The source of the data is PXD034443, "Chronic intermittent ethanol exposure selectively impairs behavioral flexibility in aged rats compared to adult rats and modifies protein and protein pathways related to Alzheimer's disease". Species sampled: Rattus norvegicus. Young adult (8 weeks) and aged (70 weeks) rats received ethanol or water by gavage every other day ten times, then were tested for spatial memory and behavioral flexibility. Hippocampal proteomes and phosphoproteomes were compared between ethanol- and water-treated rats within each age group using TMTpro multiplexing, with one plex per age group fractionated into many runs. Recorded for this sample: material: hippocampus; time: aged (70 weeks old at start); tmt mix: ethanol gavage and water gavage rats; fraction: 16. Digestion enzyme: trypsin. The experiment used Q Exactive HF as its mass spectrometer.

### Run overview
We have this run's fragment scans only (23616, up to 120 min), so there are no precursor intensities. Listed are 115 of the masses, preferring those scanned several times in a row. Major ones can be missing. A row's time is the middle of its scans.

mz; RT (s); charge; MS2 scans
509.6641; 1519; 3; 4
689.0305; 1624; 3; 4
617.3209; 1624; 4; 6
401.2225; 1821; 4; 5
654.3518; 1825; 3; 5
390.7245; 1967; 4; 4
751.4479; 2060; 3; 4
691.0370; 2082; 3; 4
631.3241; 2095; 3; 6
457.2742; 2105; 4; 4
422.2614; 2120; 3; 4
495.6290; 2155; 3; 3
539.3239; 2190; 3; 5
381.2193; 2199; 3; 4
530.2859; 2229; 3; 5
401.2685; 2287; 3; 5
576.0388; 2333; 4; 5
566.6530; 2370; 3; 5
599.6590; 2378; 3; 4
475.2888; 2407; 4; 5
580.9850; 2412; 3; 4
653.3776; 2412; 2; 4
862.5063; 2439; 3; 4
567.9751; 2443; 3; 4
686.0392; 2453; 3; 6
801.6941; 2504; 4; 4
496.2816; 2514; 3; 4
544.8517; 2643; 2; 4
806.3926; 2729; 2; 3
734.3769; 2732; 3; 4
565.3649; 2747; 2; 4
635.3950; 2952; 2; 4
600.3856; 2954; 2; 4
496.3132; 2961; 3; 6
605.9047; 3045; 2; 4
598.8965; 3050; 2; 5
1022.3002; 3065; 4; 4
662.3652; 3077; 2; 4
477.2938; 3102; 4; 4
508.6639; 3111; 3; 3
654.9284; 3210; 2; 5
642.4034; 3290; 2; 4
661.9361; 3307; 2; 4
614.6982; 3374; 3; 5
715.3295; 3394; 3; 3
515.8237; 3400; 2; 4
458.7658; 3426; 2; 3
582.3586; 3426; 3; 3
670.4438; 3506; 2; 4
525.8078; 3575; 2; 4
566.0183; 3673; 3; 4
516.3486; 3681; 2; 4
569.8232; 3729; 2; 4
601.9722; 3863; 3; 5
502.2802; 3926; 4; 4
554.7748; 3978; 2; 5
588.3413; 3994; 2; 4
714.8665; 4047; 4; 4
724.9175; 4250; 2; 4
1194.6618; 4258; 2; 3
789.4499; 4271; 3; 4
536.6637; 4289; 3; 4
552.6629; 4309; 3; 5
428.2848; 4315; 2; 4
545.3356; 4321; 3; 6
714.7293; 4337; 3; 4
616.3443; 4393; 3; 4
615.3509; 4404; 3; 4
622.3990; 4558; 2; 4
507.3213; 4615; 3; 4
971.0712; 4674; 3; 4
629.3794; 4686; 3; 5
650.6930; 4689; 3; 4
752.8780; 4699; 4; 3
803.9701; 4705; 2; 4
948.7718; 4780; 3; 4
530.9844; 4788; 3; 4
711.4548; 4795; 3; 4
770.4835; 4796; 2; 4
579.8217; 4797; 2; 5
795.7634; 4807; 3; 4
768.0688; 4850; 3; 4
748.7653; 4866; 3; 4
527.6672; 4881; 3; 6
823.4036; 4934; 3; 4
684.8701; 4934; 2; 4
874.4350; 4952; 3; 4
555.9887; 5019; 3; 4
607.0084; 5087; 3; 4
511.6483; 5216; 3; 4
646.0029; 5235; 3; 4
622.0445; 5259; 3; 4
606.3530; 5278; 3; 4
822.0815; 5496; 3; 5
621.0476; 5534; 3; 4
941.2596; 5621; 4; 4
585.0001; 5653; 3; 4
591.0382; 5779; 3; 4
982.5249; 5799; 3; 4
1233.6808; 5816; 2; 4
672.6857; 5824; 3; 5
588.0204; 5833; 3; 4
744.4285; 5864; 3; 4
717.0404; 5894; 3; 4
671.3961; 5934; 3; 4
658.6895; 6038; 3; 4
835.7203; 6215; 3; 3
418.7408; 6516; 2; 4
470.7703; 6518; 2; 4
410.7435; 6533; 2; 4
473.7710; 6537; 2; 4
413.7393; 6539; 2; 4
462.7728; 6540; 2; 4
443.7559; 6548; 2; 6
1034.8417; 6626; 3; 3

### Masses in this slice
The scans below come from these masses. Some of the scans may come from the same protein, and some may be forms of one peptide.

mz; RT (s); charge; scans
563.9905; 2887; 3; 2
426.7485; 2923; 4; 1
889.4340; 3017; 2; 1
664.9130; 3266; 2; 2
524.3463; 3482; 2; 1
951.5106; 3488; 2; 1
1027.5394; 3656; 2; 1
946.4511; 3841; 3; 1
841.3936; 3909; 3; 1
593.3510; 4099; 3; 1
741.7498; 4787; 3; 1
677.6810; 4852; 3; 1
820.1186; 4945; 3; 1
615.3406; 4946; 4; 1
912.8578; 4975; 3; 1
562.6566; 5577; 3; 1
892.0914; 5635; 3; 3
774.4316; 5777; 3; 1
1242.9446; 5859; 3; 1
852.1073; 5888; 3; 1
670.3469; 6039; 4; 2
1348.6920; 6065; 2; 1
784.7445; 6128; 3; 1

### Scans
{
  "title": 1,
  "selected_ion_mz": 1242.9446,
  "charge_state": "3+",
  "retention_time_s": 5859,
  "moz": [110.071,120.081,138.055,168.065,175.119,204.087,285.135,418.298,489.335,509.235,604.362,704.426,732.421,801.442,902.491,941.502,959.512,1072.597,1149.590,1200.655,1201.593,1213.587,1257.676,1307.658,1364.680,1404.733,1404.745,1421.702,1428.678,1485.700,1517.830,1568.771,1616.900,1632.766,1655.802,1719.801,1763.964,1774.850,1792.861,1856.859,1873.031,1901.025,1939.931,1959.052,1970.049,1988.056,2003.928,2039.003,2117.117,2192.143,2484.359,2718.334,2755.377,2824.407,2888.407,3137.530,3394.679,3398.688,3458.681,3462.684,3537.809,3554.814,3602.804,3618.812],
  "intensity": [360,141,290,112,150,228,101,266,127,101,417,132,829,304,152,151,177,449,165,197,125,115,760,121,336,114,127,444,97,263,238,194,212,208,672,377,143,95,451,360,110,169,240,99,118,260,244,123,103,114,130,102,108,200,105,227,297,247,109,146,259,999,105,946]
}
Annotated peaks: 110.07 [imm(H)], 120.08 [imm(F)], 175.12 [y1], 418.30 [b1], 801.44 [y7-CH4SO], 1149.59 [y11-CH4SO], 1201.59 [y23-H2O++], 1213.59 [y11], 1307.66 [b9], 1364.68 [b10], 1421.70 [y15-CH4SO], 1428.68 [y14], 1485.70 [y15], 1568.77 [y16-CH4SO], 1632.77 [y16], 1655.80 [y17-CH4SO], 1719.80 [y17], 1792.86 [y18-CH4SO], 1856.86 [y18], 1939.93 [y19-CH4SO], 2003.93 [y19], 2039.00 [y20-CH4SO], 2718.33 [y26], 2755.38 [y27-CH4SO]
ID: [+304.2071]-LSDQC[+57.0215]TGLQGFLVFHSFGGGTGSGFTSLLM[+15.9949]ER
Certainty: fairly confident, 90%

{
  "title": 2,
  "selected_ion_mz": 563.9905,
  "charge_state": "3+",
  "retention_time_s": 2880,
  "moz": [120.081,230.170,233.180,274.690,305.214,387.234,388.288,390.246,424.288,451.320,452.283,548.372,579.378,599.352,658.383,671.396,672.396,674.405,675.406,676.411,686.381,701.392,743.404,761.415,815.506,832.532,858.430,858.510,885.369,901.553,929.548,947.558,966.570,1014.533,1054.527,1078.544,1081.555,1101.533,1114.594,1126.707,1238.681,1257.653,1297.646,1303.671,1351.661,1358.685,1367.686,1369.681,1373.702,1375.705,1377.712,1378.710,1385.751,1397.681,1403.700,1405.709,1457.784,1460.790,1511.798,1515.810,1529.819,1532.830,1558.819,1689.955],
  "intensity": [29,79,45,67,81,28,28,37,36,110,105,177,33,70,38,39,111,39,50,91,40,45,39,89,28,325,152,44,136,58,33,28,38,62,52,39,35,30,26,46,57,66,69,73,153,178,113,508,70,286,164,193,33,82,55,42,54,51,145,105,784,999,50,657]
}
Annotated peaks: 120.08 [imm(F)], 274.69 [y2++], 305.21 [intact tag], 424.29 [a1], 451.32 [y1], 452.28 [b1], 548.37 [y2], 599.35 [b2], 658.38 [a3], 686.38 [b3], 743.40 [b4], 815.51 [y5-NH3], 832.53 [y5], 858.43 [b5], 929.55 [y6-H2O], 947.56 [y6], 1014.53 [b6], 1054.53 [b7-NH3], 1238.68 [y9], 1689.96 [parent]
ID: [+304.2071]-FFSGDRGAPK[+304.2071]
Certainty: confident, 99%

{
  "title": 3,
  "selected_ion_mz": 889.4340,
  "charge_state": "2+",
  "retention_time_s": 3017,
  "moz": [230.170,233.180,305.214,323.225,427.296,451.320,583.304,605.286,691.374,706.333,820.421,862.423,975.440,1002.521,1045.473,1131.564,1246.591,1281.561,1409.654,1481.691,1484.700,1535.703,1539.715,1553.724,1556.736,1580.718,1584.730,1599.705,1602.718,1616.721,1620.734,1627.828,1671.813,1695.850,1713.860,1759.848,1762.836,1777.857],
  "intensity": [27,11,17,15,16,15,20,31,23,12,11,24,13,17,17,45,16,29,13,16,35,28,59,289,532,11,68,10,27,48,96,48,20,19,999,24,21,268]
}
Annotated peaks: 305.21 [intact tag], 451.32 [y1], 583.30 [b2], 820.42 [y4], 1002.52 [y6-CH4SO], 1045.47 [b6-CH4SO], 1131.56 [y7-CH4SO], 1246.59 [y8-CH4SO], 1777.86 [parent]
ID: [+304.2071]-YDEM[+15.9949]VESMK[+304.2071], carrying a sodium ion in place of a proton (+21.982 Da) at an undetermined site
Certainty: tentative, 40%

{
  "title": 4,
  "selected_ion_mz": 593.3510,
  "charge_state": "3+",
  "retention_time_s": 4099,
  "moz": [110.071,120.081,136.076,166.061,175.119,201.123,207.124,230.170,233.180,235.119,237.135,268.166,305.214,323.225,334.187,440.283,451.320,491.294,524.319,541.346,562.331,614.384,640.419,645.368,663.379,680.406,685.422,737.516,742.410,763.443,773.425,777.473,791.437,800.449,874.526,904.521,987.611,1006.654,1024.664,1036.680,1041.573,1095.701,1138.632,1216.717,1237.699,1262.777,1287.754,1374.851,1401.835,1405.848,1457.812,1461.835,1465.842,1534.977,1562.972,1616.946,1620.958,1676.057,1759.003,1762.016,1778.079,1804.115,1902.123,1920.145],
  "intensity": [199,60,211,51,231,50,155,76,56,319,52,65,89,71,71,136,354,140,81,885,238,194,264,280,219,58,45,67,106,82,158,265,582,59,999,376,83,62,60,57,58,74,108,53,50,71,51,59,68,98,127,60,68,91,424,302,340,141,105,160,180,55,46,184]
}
Annotated peaks: 110.07 [imm(H)], 175.12 [y1], 207.12 [internal PH-CO], 235.12 [internal PH], 237.14 [internal HV], 268.17 [internal PVA], 305.21 [intact tag], 334.19 [internal PHV], 491.29 [b1], 524.32 [y5-NH3], 541.35 [y5], 562.33 [b2], 640.42 [y6], 645.37 [b3-H2O], 663.38 [b3], 763.44 [a4], 773.43 [b4-H2O], 777.47 [y7], 791.44 [b4], 874.53 [y8], 904.52 [b5], 987.61 [y9], 1138.63 [b7], 1216.72 [y11], 1237.70 [b8], 1287.75 [y12]
ID: [+304.2071]-WATQLPHVPVAVR
Certainty: confident, 99%

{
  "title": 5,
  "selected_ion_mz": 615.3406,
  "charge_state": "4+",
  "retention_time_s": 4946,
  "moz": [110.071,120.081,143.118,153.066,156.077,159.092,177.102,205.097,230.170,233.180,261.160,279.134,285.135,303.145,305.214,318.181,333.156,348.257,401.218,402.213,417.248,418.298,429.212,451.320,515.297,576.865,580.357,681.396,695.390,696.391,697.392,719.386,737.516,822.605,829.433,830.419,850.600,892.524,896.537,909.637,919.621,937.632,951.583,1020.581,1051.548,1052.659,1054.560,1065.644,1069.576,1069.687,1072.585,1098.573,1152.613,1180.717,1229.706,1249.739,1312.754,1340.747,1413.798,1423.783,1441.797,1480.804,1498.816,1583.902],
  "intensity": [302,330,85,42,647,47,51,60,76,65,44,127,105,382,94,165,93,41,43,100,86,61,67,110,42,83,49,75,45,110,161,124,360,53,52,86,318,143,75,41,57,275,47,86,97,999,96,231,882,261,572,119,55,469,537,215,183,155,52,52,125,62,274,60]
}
Annotated peaks: 110.07 [imm(H)], 120.08 [imm(F)], 156.08 [y1], 177.10 [internal GF-CO], 205.10 [internal GF], 261.16 [internal FL], 285.14 [y2-H2O], 303.15 [y2], 305.21 [intact tag], 318.18 [internal GFL], 333.16 [internal QGF], 402.21 [y3], 417.25 [internal GFLV], 515.30 [y4], 719.39 [y6], 737.52 [b1], 822.61 [a2], 830.42 [y7-NH3], 850.60 [b2], 909.64 [a3], 919.62 [b3-H2O], 937.63 [b3], 1052.66 [b4], 1180.72 [b5], 1312.75 [a6], 1340.75 [b6], 1413.80 [a7], 1423.78 [b7-H2O], 1441.80 [b7], 1480.80 [b8-H2O], 1498.82 [b8]
ID: [+304.2071]-K[+304.2071]LSDQC[+57.0215]TGLQGFLVFH
Certainty: confident, 99%

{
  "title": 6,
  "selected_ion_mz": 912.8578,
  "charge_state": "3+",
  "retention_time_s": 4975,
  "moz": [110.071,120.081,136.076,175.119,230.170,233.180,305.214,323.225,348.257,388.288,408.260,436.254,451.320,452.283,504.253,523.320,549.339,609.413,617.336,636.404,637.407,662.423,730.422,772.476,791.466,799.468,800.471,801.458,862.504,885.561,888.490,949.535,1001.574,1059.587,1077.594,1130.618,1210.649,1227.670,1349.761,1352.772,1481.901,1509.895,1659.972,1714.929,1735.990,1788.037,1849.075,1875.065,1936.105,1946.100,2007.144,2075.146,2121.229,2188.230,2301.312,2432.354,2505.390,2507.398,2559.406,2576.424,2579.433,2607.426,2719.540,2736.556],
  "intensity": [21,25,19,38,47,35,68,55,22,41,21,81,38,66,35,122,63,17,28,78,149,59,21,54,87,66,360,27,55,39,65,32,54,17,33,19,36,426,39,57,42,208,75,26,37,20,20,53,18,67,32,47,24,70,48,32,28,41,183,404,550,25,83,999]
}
Annotated peaks: 175.12 [y1], 305.21 [intact tag], 408.26 [a1], 436.25 [b1], 504.25 [y4], 549.34 [b2], 617.34 [y5], 662.42 [b3], 730.42 [y6], 791.47 [b4], 801.46 [y7], 862.50 [b5], 888.49 [y8], 949.54 [b6], 1001.57 [y9], 1059.59 [b7-H2O], 1077.59 [b7], 1130.62 [y10], 1210.65 [y11-NH3], 1227.67 [y11], 1481.90 [a8], 1509.90 [b8], 1659.97 [y12], 1735.99 [b10], 1788.04 [y13], 1849.08 [b11], 1875.07 [y14], 1936.11 [b12], 1946.10 [y15], 2007.14 [b13], 2075.15 [y16], 2188.23 [y17], 2301.31 [y18], 2736.56 [parent]
ID: [+304.2071]-MLLEASQK[+304.2071]PELSALINNTR
Certainty: confident, 99%

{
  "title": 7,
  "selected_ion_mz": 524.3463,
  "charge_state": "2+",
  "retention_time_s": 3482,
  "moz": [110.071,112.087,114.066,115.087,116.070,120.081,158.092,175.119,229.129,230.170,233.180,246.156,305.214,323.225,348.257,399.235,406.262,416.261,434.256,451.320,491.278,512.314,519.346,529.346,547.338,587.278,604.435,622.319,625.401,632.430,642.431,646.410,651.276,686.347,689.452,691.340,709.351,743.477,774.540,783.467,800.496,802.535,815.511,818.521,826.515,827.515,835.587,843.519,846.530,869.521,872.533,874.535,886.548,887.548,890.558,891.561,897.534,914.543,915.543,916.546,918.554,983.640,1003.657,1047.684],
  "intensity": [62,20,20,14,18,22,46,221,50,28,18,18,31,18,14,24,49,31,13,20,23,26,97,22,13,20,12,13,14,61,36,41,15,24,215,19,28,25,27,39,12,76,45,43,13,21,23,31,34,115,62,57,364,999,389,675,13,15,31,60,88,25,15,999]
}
Annotated peaks: 112.09 [imm(R-NH3)], 158.09 [y1-NH3], 175.12 [y1], 229.13 [y2-NH3], 246.16 [y2], 305.21 [intact tag], 399.24 [y4-NH3], 406.26 [b1], 416.26 [y4], 512.31 [y5-NH3], 519.35 [b2], 529.35 [y5], 604.44 [a3], 625.40 [y6-NH3], 632.43 [b3], 642.43 [y6], 689.45 [b4], 774.54 [a5], 802.54 [b5], 1047.68 [parent]
ID: [+304.2071]-TLIGLAR
Certainty: leaning, 80%
Runners-up: [+304.2071]-TILGIAR (doubtful, 10%); [+304.2071]-TILGLAR (doubtful, 10%)

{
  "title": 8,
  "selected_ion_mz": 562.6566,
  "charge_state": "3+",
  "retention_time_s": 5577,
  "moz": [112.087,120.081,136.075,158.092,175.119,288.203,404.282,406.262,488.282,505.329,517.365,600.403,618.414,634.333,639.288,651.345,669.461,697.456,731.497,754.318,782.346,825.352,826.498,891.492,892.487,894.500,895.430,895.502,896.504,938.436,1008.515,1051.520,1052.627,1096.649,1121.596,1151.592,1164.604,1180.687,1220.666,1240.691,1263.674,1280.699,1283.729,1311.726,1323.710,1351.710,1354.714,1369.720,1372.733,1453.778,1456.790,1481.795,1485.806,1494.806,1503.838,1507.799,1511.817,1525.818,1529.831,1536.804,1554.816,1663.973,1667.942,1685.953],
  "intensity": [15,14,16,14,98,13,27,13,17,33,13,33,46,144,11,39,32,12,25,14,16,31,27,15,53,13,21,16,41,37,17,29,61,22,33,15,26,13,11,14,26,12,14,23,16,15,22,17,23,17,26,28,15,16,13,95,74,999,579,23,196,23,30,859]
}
Annotated peaks: 112.09 [imm(R-NH3)], 158.09 [y1-NH3], 175.12 [y1], 406.26 [b1], 505.33 [b2], 600.40 [b3-H2O], 618.41 [b3], 634.33 [y5], 731.50 [b4], 754.32 [y6-NH3], 825.35 [y7-NH3], 938.44 [y8-NH3], 1051.52 [y9-NH3], 1052.63 [b7], 1164.60 [y10-NH3], 1180.69 [b8], 1263.67 [y11-NH3], 1280.70 [y11], 1283.73 [a9], 1311.73 [b9], 1494.81 [b11-NH3], 1685.95 [parent]
ID: [+304.2071]-TVLLLADQMISR, carrying a sodium ion in place of a proton (+21.982 Da) at an undetermined site
Certainty: fairly confident, 90%

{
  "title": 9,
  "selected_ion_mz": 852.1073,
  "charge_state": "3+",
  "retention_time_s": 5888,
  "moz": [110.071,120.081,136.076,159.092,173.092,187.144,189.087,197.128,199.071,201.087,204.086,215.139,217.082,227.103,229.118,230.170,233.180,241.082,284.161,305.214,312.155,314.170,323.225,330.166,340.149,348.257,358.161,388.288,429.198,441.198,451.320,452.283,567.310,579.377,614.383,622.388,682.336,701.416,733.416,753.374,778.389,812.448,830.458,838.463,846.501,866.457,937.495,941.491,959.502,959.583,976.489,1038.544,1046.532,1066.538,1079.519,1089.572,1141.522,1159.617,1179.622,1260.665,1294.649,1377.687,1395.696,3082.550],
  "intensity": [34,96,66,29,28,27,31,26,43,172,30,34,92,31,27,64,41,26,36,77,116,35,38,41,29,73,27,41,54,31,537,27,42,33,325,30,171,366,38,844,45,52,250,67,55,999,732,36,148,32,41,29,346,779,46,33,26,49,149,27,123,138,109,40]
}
Annotated peaks: 120.08 [imm(F)], 136.08 [imm(Y)], 173.09 [internal AE-CO], 187.14 [internal TL-CO], 189.09 [internal DT-CO], 197.13 [internal TL-H2O], 199.07 [internal DT-H2O], 201.09 [internal AE], 215.14 [internal TL], 217.08 [internal DT], 229.12 [internal LD], 305.21 [intact tag], 312.16 [internal LDT-H2O], 314.17 [internal IAE], 330.17 [internal LDT], 340.15 [internal ELD-H2O], 358.16 [internal ELD], 429.20 [internal AELD], 451.32 [y1], 452.28 [b1], 567.31 [b2], 614.38 [y2], 682.34 [b3], 701.42 [y3], 753.37 [b4], 812.45 [y4-H2O], 830.46 [y4], 838.46 [a5], 866.46 [b5], 937.50 [b6], 941.49 [y5-H2O], 959.50 [y5], 1038.54 [a7], 1046.53 [y6], 1066.54 [b7], 1159.62 [y7], 1179.62 [b8], 1260.67 [y8], 1294.65 [b9], 1377.69 [b10-H2O], 1395.70 [b10]
ID: [+304.2071]-FDDAIAELDTLSEESYK[+304.2071]
Certainty: confident, 99%

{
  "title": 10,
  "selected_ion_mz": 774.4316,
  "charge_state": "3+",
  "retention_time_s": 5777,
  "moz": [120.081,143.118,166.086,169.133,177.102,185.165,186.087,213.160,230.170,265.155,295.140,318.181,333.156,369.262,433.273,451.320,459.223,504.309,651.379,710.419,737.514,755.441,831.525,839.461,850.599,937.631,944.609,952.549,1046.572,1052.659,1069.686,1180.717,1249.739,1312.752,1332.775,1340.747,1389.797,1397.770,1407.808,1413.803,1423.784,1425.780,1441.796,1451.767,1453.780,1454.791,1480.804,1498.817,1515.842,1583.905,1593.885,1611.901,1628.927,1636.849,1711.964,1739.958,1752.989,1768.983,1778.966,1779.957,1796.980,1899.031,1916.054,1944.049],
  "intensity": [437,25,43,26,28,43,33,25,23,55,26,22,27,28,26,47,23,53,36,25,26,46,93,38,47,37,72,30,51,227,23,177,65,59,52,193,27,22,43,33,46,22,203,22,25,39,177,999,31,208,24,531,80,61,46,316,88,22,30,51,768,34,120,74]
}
Against scan 5, this peptide measures about 137.06 Da lighter. The peaks in common include that scan's b1, b2, b3, b4, b5, b6, b7 and b8. Shifted by that mass: that scan's y2 to 166.09 (y1 here), y3 to 265.16 (y2 here).
Annotated peaks: 120.08 [imm(F)], 166.09 [y1], 185.17 [internal LV-CO], 186.09 [internal QG], 213.16 [internal LV], 265.16 [y2], 318.18 [internal GFL], 333.16 [internal QGF], 369.26 [b1++], 737.51 [b1], 850.60 [b2], 937.63 [b3], 1052.66 [b4], 1180.72 [b5], 1312.75 [a6], 1340.75 [b6], 1413.80 [a7], 1423.78 [b7-H2O], 1441.80 [b7], 1480.80 [b8-H2O], 1498.82 [b8], 1583.91 [a9], 1593.89 [b9-H2O], 1611.90 [b9], 1711.96 [a10], 1739.96 [b10], 1768.98 [a11], 1778.97 [b11-H2O], 1779.96 [b11-NH3], 1796.98 [b11], 1916.05 [a12], 1944.05 [b12]
ID: [+304.2071]-K[+304.2071]LSDQC[+57.0215]TGLQGFLVF
Certainty: confident, 99%

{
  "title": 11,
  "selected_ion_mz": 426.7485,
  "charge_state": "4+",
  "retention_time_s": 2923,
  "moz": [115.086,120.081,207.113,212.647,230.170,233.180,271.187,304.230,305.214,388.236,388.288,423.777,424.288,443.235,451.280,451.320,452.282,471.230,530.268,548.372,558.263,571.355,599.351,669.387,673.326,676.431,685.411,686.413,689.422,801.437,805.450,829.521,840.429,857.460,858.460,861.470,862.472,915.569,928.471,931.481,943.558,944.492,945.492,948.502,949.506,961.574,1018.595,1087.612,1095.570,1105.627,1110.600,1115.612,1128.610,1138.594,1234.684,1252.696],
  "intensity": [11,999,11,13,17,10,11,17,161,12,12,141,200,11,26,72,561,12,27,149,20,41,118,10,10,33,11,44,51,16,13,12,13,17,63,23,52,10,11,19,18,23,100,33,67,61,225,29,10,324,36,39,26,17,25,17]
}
Compared with scan 2, this peptide measures about 14.02 Da heavier. Shared peaks include that scan's b1, b2, y1 and y2. Moved by the same mass: scan 2's y6 to 961.57, y9 to 1252.70.
Annotated peaks: 120.08 [imm(F)], 305.21 [intact tag], 423.78 [y5++], 424.29 [a1], 451.32 [y1], 452.28 [b1], 548.37 [y2], 571.36 [a2], 599.35 [b2], 676.43 [y4], 829.52 [y5-NH3], 943.56 [y6-H2O], 961.57 [y6], 1018.60 [y7], 1087.61 [y8-H2O], 1105.63 [y8], 1138.59 [b8-H2O], 1234.68 [y9-H2O], 1252.70 [y9]
ID: [+304.2071]-FFSGDR[+14.0157]GAPK[+304.2071]
Certainty: fairly confident, 90%

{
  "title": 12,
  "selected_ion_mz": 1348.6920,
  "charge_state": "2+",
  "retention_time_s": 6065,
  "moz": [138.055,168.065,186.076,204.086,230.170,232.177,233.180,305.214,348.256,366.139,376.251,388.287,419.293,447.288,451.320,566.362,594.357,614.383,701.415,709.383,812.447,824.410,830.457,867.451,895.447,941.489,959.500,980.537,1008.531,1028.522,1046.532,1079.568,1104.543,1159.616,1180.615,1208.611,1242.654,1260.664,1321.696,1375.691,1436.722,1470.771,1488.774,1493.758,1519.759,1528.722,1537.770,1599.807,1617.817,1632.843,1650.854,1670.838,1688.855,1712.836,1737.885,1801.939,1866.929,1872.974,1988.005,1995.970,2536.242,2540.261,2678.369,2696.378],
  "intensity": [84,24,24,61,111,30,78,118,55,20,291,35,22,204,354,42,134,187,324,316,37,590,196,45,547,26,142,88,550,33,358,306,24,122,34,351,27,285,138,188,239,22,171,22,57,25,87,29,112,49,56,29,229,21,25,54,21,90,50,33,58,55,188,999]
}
Compared with scan 9, this peptide measures about 142.07 Da heavier. Recurring here: scan 9's y1, y2, y3, y4, y5, y6, y7 and y8. Shifted by that mass: scan 9's b1 to 594.36 (b3 here), b2 to 709.38 (b4 here), b3 to 824.41 (b5 here), b4 to 895.45 (b6 here), b5 to 1008.53 (b7 here).
Annotated peaks: 305.21 [intact tag], 348.26 [a1], 376.25 [b1], 419.29 [a2], 447.29 [b2], 451.32 [y1], 566.36 [a3], 594.36 [b3], 614.38 [y2], 701.42 [y3], 709.38 [b4], 812.45 [y4-H2O], 824.41 [b5], 830.46 [y4], 867.45 [a6], 895.45 [b6], 941.49 [y5-H2O], 959.50 [y5], 980.54 [a7], 1008.53 [b7], 1028.52 [y6-H2O], 1046.53 [y6], 1079.57 [b8], 1159.62 [y7], 1180.62 [a9], 1208.61 [b9], 1242.65 [y8-H2O], 1260.66 [y8], 1321.70 [b10], 1375.69 [y9], 1436.72 [b11], 1470.77 [y10-H2O], 1488.77 [y10], 1519.76 [b12-H2O], 1537.77 [b12], 1599.81 [y11-H2O], 1617.82 [y11], 1632.84 [b13-H2O], 1650.85 [b13], 1670.84 [y12-H2O], 1688.86 [y12], 1737.89 [b14], 1801.94 [y13], 1866.93 [b15], 1872.97 [y14], 1988.01 [y15], 1995.97 [b16], 2696.38 [parent]
ID: [+304.2071]-AAFDDAIAELDTLSEESYK[+304.2071]
Certainty: confident, 99%

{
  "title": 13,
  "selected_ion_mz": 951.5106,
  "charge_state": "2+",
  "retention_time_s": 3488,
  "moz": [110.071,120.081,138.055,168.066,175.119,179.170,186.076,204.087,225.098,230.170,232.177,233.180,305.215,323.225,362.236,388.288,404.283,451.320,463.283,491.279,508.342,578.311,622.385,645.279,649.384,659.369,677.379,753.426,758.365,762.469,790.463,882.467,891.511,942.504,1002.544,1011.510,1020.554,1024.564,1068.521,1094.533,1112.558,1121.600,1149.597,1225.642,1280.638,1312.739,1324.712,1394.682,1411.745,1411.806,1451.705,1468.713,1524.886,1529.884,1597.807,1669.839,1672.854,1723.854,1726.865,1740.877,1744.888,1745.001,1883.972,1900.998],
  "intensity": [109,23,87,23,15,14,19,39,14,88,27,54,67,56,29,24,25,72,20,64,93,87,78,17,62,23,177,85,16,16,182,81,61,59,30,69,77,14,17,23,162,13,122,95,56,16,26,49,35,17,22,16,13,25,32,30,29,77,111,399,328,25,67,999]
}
Annotated peaks: 305.22 [intact tag], 362.24 [b1], 451.32 [y1], 463.28 [a2], 491.28 [b2], 508.34 [y2], 578.31 [b3], 622.39 [y3], 649.38 [a4], 659.37 [b4-H2O], 677.38 [b4], 753.43 [y4], 762.47 [a5], 790.46 [b5], 882.47 [y5], 891.51 [b6], 942.50 [parent-H2O++], 1002.54 [b7-H2O], 1011.51 [y6], 1020.55 [b7], 1112.56 [y7], 1121.60 [a8], 1149.60 [b8], 1225.64 [y8], 1280.64 [b9], 1324.71 [y9], 1394.68 [b10], 1411.75 [y10], 1451.71 [b11]
ID: [+304.2071]-GESVITEEMNGK[+304.2071]
Certainty: confident, 99%

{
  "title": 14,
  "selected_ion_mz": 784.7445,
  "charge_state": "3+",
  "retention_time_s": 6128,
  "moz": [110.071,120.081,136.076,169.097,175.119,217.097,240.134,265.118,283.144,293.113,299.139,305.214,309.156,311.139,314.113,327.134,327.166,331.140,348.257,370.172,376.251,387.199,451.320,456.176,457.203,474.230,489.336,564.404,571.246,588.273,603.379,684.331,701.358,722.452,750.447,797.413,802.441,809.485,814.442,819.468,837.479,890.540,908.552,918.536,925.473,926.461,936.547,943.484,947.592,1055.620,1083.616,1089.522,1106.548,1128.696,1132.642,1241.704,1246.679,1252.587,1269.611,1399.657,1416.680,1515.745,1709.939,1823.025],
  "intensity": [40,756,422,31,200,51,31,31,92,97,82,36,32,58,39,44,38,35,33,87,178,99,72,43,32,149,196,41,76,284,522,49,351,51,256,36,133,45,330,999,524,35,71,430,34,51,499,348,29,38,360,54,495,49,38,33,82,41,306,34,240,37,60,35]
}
Annotated peaks: 120.08 [imm(F)], 136.08 [imm(Y)], 175.12 [y1], 265.12 [internal YE-CO], 283.14 [internal FY-CO], 293.11 [internal YE], 299.14 [internal YY-CO], 305.21 [intact tag], 311.14 [internal FY], 327.13 [internal YY], 348.26 [a1], 370.17 [y3-NH3], 376.25 [b1], 387.20 [y3], 456.18 [internal YYE], 457.20 [y4-NH3], 474.23 [y4], 489.34 [b2], 571.25 [y5-NH3], 588.27 [y5], 603.38 [b3], 684.33 [y6-NH3], 701.36 [y6], 722.45 [a4], 750.45 [b4], 797.41 [y7-NH3], 809.49 [a5], 814.44 [y7], 819.47 [b5-H2O], 837.48 [b5], 908.55 [a6], 918.54 [b6-H2O], 925.47 [y8-H2O], 926.46 [y8-NH3], 936.55 [b6], 943.48 [y8], 1055.62 [a7], 1083.62 [b7], 1089.52 [y9-NH3], 1106.55 [y9], 1246.68 [b8], 1252.59 [y10-NH3], 1269.61 [y10], 1399.66 [y11-NH3], 1416.68 [y11], 1515.75 [y12]
ID: [+304.2071]-ALNFSVFYYEILNSPDR
Certainty: confident, 99%

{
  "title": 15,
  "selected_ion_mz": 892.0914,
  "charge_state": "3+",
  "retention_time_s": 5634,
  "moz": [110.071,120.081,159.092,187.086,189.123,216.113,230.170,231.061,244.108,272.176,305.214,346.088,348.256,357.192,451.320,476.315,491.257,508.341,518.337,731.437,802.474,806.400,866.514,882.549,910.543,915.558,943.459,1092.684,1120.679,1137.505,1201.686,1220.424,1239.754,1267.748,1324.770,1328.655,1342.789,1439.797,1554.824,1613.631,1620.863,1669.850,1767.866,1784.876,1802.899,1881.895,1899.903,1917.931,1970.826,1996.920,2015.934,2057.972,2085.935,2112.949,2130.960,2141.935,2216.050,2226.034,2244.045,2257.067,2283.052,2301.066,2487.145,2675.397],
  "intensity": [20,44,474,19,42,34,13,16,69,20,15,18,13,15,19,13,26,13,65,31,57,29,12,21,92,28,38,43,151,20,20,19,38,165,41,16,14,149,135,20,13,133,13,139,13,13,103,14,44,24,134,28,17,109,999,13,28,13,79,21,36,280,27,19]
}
Annotated peaks: 120.08 [imm(F)], 159.09 [imm(W)], 189.12 [y2], 216.11 [internal GW-CO], 231.06 [internal DD], 244.11 [internal GW], 305.21 [intact tag], 346.09 [internal DDD], 357.19 [y3-H2O], 518.34 [b2], 882.55 [a6], 910.54 [b6], 1092.68 [a8], 1120.68 [b8], 1239.75 [a9], 1267.75 [b9], 1324.77 [b10], 1439.80 [b11], 1554.82 [b12], 1669.85 [b13], 1767.87 [b14-NH3], 1784.88 [b14], 1881.90 [b15-H2O], 1899.90 [b15], 1996.92 [b16-H2O], 2112.95 [b17-NH3], 2226.03 [b18-NH3], 2283.05 [b19-NH3]
ID: [+304.2071]-GRPPPTPLFGDDDDDDDIGWLG
Certainty: confident, 99%

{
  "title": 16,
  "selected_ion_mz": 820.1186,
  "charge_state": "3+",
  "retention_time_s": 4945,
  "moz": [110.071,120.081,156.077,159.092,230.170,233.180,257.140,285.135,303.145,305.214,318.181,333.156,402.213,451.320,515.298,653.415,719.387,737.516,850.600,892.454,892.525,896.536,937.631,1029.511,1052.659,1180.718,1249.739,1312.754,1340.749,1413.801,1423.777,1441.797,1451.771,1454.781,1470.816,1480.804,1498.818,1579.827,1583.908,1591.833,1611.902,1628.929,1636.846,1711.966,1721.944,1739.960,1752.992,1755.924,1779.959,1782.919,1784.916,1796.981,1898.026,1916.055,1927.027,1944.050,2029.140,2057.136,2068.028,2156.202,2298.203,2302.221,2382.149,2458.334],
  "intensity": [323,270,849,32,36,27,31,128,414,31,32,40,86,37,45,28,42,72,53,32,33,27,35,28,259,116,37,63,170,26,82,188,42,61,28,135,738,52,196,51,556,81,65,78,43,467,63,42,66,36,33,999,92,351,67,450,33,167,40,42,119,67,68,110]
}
The same neutral mass as scan 5, in a different charge state and at about the same time. The peaks in common include that scan's b6, b7, b8, y1, y2, y3, y4 and y6.
Annotated peaks: 110.07 [imm(H)], 120.08 [imm(F)], 156.08 [y1], 285.14 [y2-H2O], 303.15 [y2], 305.21 [intact tag], 318.18 [internal GFL], 333.16 [internal QGF], 402.21 [y3], 515.30 [y4], 719.39 [y6], 737.52 [b1], 850.60 [b2], 937.63 [b3], 1052.66 [b4], 1180.72 [b5], 1312.75 [a6], 1340.75 [b6], 1413.80 [a7], 1423.78 [b7-H2O], 1441.80 [b7], 1470.82 [a8], 1480.80 [b8-H2O], 1498.82 [b8], 1583.91 [a9], 1611.90 [b9], 1711.97 [a10], 1721.94 [b10-H2O], 1739.96 [b10], 1779.96 [b11-NH3], 1796.98 [b11], 1916.06 [a12], 1927.03 [b12-NH3], 1944.05 [b12], 2029.14 [a13], 2057.14 [b13], 2156.20 [b14], 2458.33 [parent]
ID: [+304.2071]-K[+304.2071]LSDQC[+57.0215]TGLQGFLVFH
Certainty: confident, 99%

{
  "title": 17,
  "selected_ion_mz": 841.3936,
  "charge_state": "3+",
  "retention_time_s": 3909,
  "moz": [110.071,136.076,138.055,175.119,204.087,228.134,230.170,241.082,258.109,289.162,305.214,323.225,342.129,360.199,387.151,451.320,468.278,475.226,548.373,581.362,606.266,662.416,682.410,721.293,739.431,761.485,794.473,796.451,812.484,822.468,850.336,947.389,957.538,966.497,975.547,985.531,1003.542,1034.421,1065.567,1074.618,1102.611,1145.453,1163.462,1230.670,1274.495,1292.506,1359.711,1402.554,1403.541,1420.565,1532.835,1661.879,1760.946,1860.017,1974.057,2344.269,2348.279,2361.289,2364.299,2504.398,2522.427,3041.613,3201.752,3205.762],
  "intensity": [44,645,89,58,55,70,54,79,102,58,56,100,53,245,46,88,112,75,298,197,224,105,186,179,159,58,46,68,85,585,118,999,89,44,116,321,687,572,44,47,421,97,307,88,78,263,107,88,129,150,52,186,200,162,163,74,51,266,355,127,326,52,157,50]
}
Annotated peaks: 136.08 [imm(Y)], 175.12 [y1], 228.13 [internal VQ], 258.11 [internal QE], 289.16 [y3], 305.21 [intact tag], 342.13 [internal PED], 360.20 [y4], 387.15 [internal QEE], 468.28 [b1], 475.23 [y5], 581.36 [b2], 606.27 [y6], 682.41 [b3], 721.29 [y7], 739.43 [b4], 822.47 [b5-H2O], 850.34 [y8], 947.39 [y9], 975.55 [a6], 985.53 [b6-H2O], 1003.54 [b6], 1034.42 [y10], 1074.62 [a7], 1102.61 [b7], 1145.45 [y11-H2O], 1163.46 [y11], 1230.67 [b8], 1274.50 [y12-H2O], 1292.51 [y12], 1359.71 [b9], 1402.55 [y13-H2O], 1403.54 [y13-NH3], 1420.57 [y13]
ID: [+304.2071]-YLTGTYVQEESPEDMDAGGR
Certainty: confident, 99%

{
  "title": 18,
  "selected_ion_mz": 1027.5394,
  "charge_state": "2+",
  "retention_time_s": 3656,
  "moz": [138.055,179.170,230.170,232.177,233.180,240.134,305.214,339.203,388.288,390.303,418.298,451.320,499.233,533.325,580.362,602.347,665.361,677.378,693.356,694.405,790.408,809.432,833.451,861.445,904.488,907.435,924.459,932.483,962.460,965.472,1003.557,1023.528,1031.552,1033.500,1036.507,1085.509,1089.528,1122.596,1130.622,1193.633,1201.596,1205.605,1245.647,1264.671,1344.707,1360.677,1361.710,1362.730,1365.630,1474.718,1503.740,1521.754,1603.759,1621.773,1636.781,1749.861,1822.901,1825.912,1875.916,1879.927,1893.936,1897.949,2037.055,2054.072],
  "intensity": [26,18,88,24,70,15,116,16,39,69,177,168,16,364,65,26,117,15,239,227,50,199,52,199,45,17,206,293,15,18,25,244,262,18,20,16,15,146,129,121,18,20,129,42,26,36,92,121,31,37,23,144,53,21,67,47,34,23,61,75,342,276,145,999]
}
Annotated peaks: 240.13 [internal PAA], 305.21 [intact tag], 339.20 [internal PAAV], 390.30 [a1], 418.30 [b1], 451.32 [y1], 533.33 [b2], 580.36 [y2], 665.36 [a3], 677.38 [y3-NH3], 693.36 [b3], 694.41 [y3], 790.41 [b4], 809.43 [y4], 833.45 [a5], 861.45 [b5], 904.49 [a6], 907.44 [y5-NH3], 924.46 [y5], 932.48 [b6], 1003.56 [a7], 1023.53 [y6], 1031.55 [b7], 1122.60 [y7], 1130.62 [b8], 1193.63 [y8], 1245.65 [b9], 1264.67 [y9], 1344.71 [y10-NH3], 1360.68 [b10], 1474.72 [b11], 1503.74 [y11-H2O], 1521.75 [y11], 1603.76 [b12], 1636.78 [y12], 2054.07 [parent]
ID: [+304.2071]-LDC[+57.0215]PAAVVDDNEK[+304.2071]
Certainty: confident, 99%

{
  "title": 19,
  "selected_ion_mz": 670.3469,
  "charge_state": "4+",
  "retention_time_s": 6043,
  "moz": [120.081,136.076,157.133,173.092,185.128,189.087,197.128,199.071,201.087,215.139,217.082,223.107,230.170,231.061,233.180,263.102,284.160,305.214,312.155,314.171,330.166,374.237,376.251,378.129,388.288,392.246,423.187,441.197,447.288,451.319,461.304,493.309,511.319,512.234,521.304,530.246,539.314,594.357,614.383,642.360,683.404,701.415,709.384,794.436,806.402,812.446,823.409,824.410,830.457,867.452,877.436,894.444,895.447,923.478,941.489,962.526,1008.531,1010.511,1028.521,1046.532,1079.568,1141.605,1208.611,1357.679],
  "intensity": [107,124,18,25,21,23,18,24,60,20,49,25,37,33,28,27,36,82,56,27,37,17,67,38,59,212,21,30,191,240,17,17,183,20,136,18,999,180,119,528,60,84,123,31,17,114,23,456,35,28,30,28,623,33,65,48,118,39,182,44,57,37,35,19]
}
Annotated peaks: 120.08 [imm(F)], 136.08 [imm(Y)], 157.13 [internal AI-CO], 173.09 [internal AE-CO], 185.13 [internal AI], 189.09 [internal DT-CO], 197.13 [internal TL-H2O], 199.07 [internal E[-18.0106]S], 201.09 [internal AE], 215.14 [internal TL], 217.08 [internal DT], 231.06 [internal DD], 263.10 [internal FD], 305.21 [intact tag], 312.16 [internal LDT-H2O], 314.17 [internal IAE], 330.17 [internal LDT], 376.25 [b1], 378.13 [internal FDD], 441.20 [internal LSEE[-18.0106]], 447.29 [b2], 451.32 [y1], 594.36 [b3], 614.38 [y2], 683.40 [y3-H2O], 701.42 [y3], 709.38 [b4], 794.44 [y4-H2O], 806.40 [b5-H2O], 812.45 [y4], 824.41 [b5], 867.45 [a6], 877.44 [b6-H2O], 895.45 [b6], 923.48 [y5-H2O], 941.49 [y5], 1008.53 [b7], 1010.51 [y6-H2O], 1028.52 [y6], 1079.57 [b8], 1141.61 [y7], 1208.61 [b9], 1357.68 [y9]
ID: [+304.2071]-AAFDDAIAELDTLSEE[-18.0106]SYK[+304.2071]
Certainty: tentative, 40%
Runners-up: [+304.2071]-AAFDDAIAELDTLSE[-18.0106]ESYK[+304.2071] (doubtful, 25%); [+304.2071]-AAFDDAIAELDTLSEES[-18.0106]YK[+304.2071] (doubtful, 20%)

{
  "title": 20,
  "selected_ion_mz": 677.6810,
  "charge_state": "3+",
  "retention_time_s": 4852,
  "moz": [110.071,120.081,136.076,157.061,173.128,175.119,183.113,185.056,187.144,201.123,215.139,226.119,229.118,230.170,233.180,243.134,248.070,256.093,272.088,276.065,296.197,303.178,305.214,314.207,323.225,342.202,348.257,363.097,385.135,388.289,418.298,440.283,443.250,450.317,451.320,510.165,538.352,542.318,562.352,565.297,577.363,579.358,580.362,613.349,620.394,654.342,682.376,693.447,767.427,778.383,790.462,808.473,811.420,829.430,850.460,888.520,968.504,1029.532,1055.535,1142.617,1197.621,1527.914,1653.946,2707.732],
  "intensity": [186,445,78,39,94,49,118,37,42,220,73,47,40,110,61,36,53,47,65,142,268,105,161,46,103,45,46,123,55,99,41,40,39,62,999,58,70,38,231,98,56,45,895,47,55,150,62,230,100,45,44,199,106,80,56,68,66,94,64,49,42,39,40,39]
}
Annotated peaks: 120.08 [imm(F)], 173.13 [a2], 183.11 [b2-H2O], 187.14 [internal TL-CO], 201.12 [b2], 215.14 [internal TL], 229.12 [internal LD], 243.13 [internal LE], 248.07 [internal SC[+57.0215]], 276.07 [internal C[+57.0215]D], 296.20 [b3-H2O], 305.21 [intact tag], 314.21 [b3], 342.20 [internal LLD], 363.10 [internal SC[+57.0215]D], 443.25 [internal TLLD], 451.32 [y1], 510.17 [internal FSC[+57.0215]D], 542.32 [b5], 562.35 [y2-H2O], 580.36 [y2], 682.38 [b7-H2O], 693.45 [y3], 790.46 [y4-H2O], 808.47 [y4], 811.42 [b8-H2O], 829.43 [b8], 968.50 [y5], 1055.54 [y6]
ID: VTLLDGTEFSC[+57.0215]DLEK[+304.2071]
Certainty: confident, 99%

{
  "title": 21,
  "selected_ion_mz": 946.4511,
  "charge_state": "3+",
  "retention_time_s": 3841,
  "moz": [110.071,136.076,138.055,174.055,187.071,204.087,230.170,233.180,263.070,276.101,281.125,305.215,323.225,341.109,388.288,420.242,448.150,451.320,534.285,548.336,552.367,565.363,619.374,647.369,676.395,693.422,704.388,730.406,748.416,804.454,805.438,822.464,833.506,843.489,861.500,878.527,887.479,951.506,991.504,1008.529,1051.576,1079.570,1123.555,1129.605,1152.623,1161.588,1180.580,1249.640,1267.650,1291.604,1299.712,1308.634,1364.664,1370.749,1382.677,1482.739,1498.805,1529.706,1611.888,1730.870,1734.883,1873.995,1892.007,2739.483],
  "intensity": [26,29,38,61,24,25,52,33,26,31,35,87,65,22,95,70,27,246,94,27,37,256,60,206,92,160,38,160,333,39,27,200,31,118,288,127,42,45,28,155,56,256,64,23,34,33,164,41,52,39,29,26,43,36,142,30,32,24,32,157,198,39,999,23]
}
Annotated peaks: 187.07 [internal GE], 263.07 [internal DM[+15.9949]], 276.10 [internal M[+15.9949]Q], 305.22 [intact tag], 420.24 [b1], 448.15 [internal DM[+15.9949]QG], 451.32 [y1], 534.29 [b2], 548.34 [y2-NH3], 565.36 [y2], 619.37 [a3], 647.37 [b3], 676.40 [y3-NH3], 693.42 [y3], 730.41 [b4-H2O], 748.42 [b4], 804.45 [y4-H2O], 805.44 [y4-NH3], 822.46 [y4], 833.51 [a5], 843.49 [b5-H2O], 861.50 [b5], 951.51 [y5], 991.50 [y6-NH3], 1008.53 [y6], 1051.58 [a6], 1079.57 [b6], 1123.56 [y7], 1180.58 [y8], 1249.64 [b8-H2O], 1267.65 [b8], 1291.60 [y9-NH3], 1308.63 [y9], 1364.66 [b9-H2O], 1382.68 [b9], 1529.71 [b10]
ID: [+304.2071]-DNLTLW[+31.9898]TSDM[+15.9949]QGDGEEQNK[+304.2071]
Certainty: fairly confident, 90%

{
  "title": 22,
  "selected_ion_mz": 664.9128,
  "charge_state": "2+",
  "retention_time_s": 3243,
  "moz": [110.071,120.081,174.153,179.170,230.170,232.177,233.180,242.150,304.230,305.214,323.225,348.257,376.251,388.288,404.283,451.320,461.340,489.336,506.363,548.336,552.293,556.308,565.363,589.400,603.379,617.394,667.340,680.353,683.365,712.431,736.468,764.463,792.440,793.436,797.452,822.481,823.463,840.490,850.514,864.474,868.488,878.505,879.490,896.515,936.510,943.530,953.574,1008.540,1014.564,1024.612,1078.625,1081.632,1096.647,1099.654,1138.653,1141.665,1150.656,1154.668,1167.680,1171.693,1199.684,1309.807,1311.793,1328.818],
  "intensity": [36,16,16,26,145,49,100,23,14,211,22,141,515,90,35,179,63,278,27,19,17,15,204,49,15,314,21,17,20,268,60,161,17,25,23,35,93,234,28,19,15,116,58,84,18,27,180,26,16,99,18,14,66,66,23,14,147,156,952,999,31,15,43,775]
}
Annotated peaks: 120.08 [imm(F)], 242.15 [internal AVA], 305.21 [intact tag], 348.26 [a1], 376.25 [b1], 451.32 [y1], 548.34 [y2-NH3], 565.36 [y2], 589.40 [a4], 617.39 [b4], 712.43 [y3], 736.47 [a5], 764.46 [b5], 850.51 [a6], 878.51 [b6], 953.57 [y6], 1328.82 [parent]
ID: [+304.2071]-AAVAFNK[+304.2071]
Certainty: leaning, 70%

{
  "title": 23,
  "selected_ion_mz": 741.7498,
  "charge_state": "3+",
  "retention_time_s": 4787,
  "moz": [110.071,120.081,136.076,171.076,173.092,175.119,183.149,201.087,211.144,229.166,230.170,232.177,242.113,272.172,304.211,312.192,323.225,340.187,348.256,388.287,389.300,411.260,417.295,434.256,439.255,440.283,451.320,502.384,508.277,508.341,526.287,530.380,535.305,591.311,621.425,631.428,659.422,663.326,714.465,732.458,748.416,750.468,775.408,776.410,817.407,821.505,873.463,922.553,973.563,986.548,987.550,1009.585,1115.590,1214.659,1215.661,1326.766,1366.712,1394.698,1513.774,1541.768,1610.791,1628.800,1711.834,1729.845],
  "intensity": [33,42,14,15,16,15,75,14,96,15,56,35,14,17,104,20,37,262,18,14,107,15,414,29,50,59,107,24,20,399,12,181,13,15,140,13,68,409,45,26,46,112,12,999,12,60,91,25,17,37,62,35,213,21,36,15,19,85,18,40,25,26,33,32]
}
Annotated peaks: 173.09 [internal TA], 183.15 [internal IP-CO], 201.09 [internal AE], 211.14 [internal IP], 340.19 [internal PLE], 411.26 [y5++], 434.26 [b1], 439.26 [internal DIPL], 451.32 [y1], 508.34 [y2], 526.29 [internal PLEVS], 621.43 [y3], 663.33 [b3], 732.46 [y4-H2O], 748.42 [a4], 750.47 [y4], 776.41 [b4], 821.51 [y5], 873.46 [b5], 922.55 [y6], 986.55 [b6], 1009.59 [y7], 1115.59 [b7], 1214.66 [b8]
ID: [+304.2071]-ENDIPLEVSTAELGK[+304.2071]
Certainty: confident, 99%

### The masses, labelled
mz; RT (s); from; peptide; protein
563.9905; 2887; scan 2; [+304.2071]-FFSGDRGAPK[+304.2071]; Mbp
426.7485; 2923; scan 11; [+304.2071]-FFSGDR[+14.0157]GAPK[+304.2071]; Mbp
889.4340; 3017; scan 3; [+304.2071]-YDEM[+15.9949]VESMK[+304.2071] with a sodium ion in place of a proton (+21.982 Da); the site is not settled (only a guess); Ywhae, if the peptide is right
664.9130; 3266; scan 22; [+304.2071]-AAVAFNK[+304.2071] (uncertain); Fkbp15, if the peptide is right
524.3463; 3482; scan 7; [+304.2071]-TLIGLAR (I or L uncertain); Serac1 (or a close relative)
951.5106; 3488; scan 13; [+304.2071]-GESVITEEMNGK[+304.2071]; Epb41l2
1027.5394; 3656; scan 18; [+304.2071]-LDC[+57.0215]PAAVVDDNEK[+304.2071]; Nrip3
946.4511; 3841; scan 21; [+304.2071]-DNLTLW[+31.9898]TSDM[+15.9949]QGDGEEQNK[+304.2071]; Ywhae
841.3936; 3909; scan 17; [+304.2071]-YLTGTYVQEESPEDMDAGGR; Agap1
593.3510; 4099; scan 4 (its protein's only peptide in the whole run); [+304.2071]-WATQLPHVPVAVR; Bbs9 (rests on one peptide)
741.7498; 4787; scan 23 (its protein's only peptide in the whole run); [+304.2071]-ENDIPLEVSTAELGK[+304.2071]; Fgd4 (rests on one peptide)
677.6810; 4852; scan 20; VTLLDGTEFSC[+57.0215]DLEK[+304.2071]; Epb41l2
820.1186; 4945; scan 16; [+304.2071]-K[+304.2071]LSDQC[+57.0215]TGLQGFLVFH; Tuba4a
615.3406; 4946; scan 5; [+304.2071]-K[+304.2071]LSDQC[+57.0215]TGLQGFLVFH; Tuba4a
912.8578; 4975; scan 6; [+304.2071]-MLLEASQK[+304.2071]PELSALINNTR; Serac1
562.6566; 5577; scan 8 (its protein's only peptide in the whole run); [+304.2071]-TVLLLADQMISR + a sodium ion in place of a proton (+21.982 Da) (site open); Csnk1d (rests on one peptide)
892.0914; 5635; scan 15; [+304.2071]-GRPPPTPLFGDDDDDDDIGWLG; Fkbp15
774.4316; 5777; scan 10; [+304.2071]-K[+304.2071]LSDQC[+57.0215]TGLQGFLVF; Tuba4a
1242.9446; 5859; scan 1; [+304.2071]-LSDQC[+57.0215]TGLQGFLVFHSFGGGTGSGFTSLLM[+15.9949]ER; Tuba4a
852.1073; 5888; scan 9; [+304.2071]-FDDAIAELDTLSEESYK[+304.2071]; Ywhae
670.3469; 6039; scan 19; [+304.2071]-AAFDDAIAELDTLSEE[-18.0106]SYK[+304.2071] (site uncertain); Ywhae
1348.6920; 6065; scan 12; [+304.2071]-AAFDDAIAELDTLSEESYK[+304.2071]; Ywhae
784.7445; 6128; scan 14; [+304.2071]-ALNFSVFYYEILNSPDR; Ywhae

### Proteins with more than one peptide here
- Scans 1, 5, 10 and 16: 3 peptides of Tubulin alpha-4A chain (Tuba4a, Q5XIF6). These scans cover residues 124-156 of its 448 residues.
- Scans 6 and 7: 2 peptides of Protein SERAC1 (Serac1, A0ABK0L0E4). These scans cover residues 184-190 and 514-532 of its 661 residues. 1 of the peptides could also come from a close relative.
- Scans 9, 12, 14, 19 and 21: 4 peptides of 14-3-3 protein epsilon (Ywhae, P62260). These scans cover residues 174-190, 197-215 and 226-244 of its 255 residues. Scan 3 may belong here too.
- Scans 13 and 20: 2 peptides of Erythrocyte membrane protein band 4.1-like 2 (Epb41l2, A0A0G2K162). These scans cover residues 217-231 and 745-756 of its 1048 residues.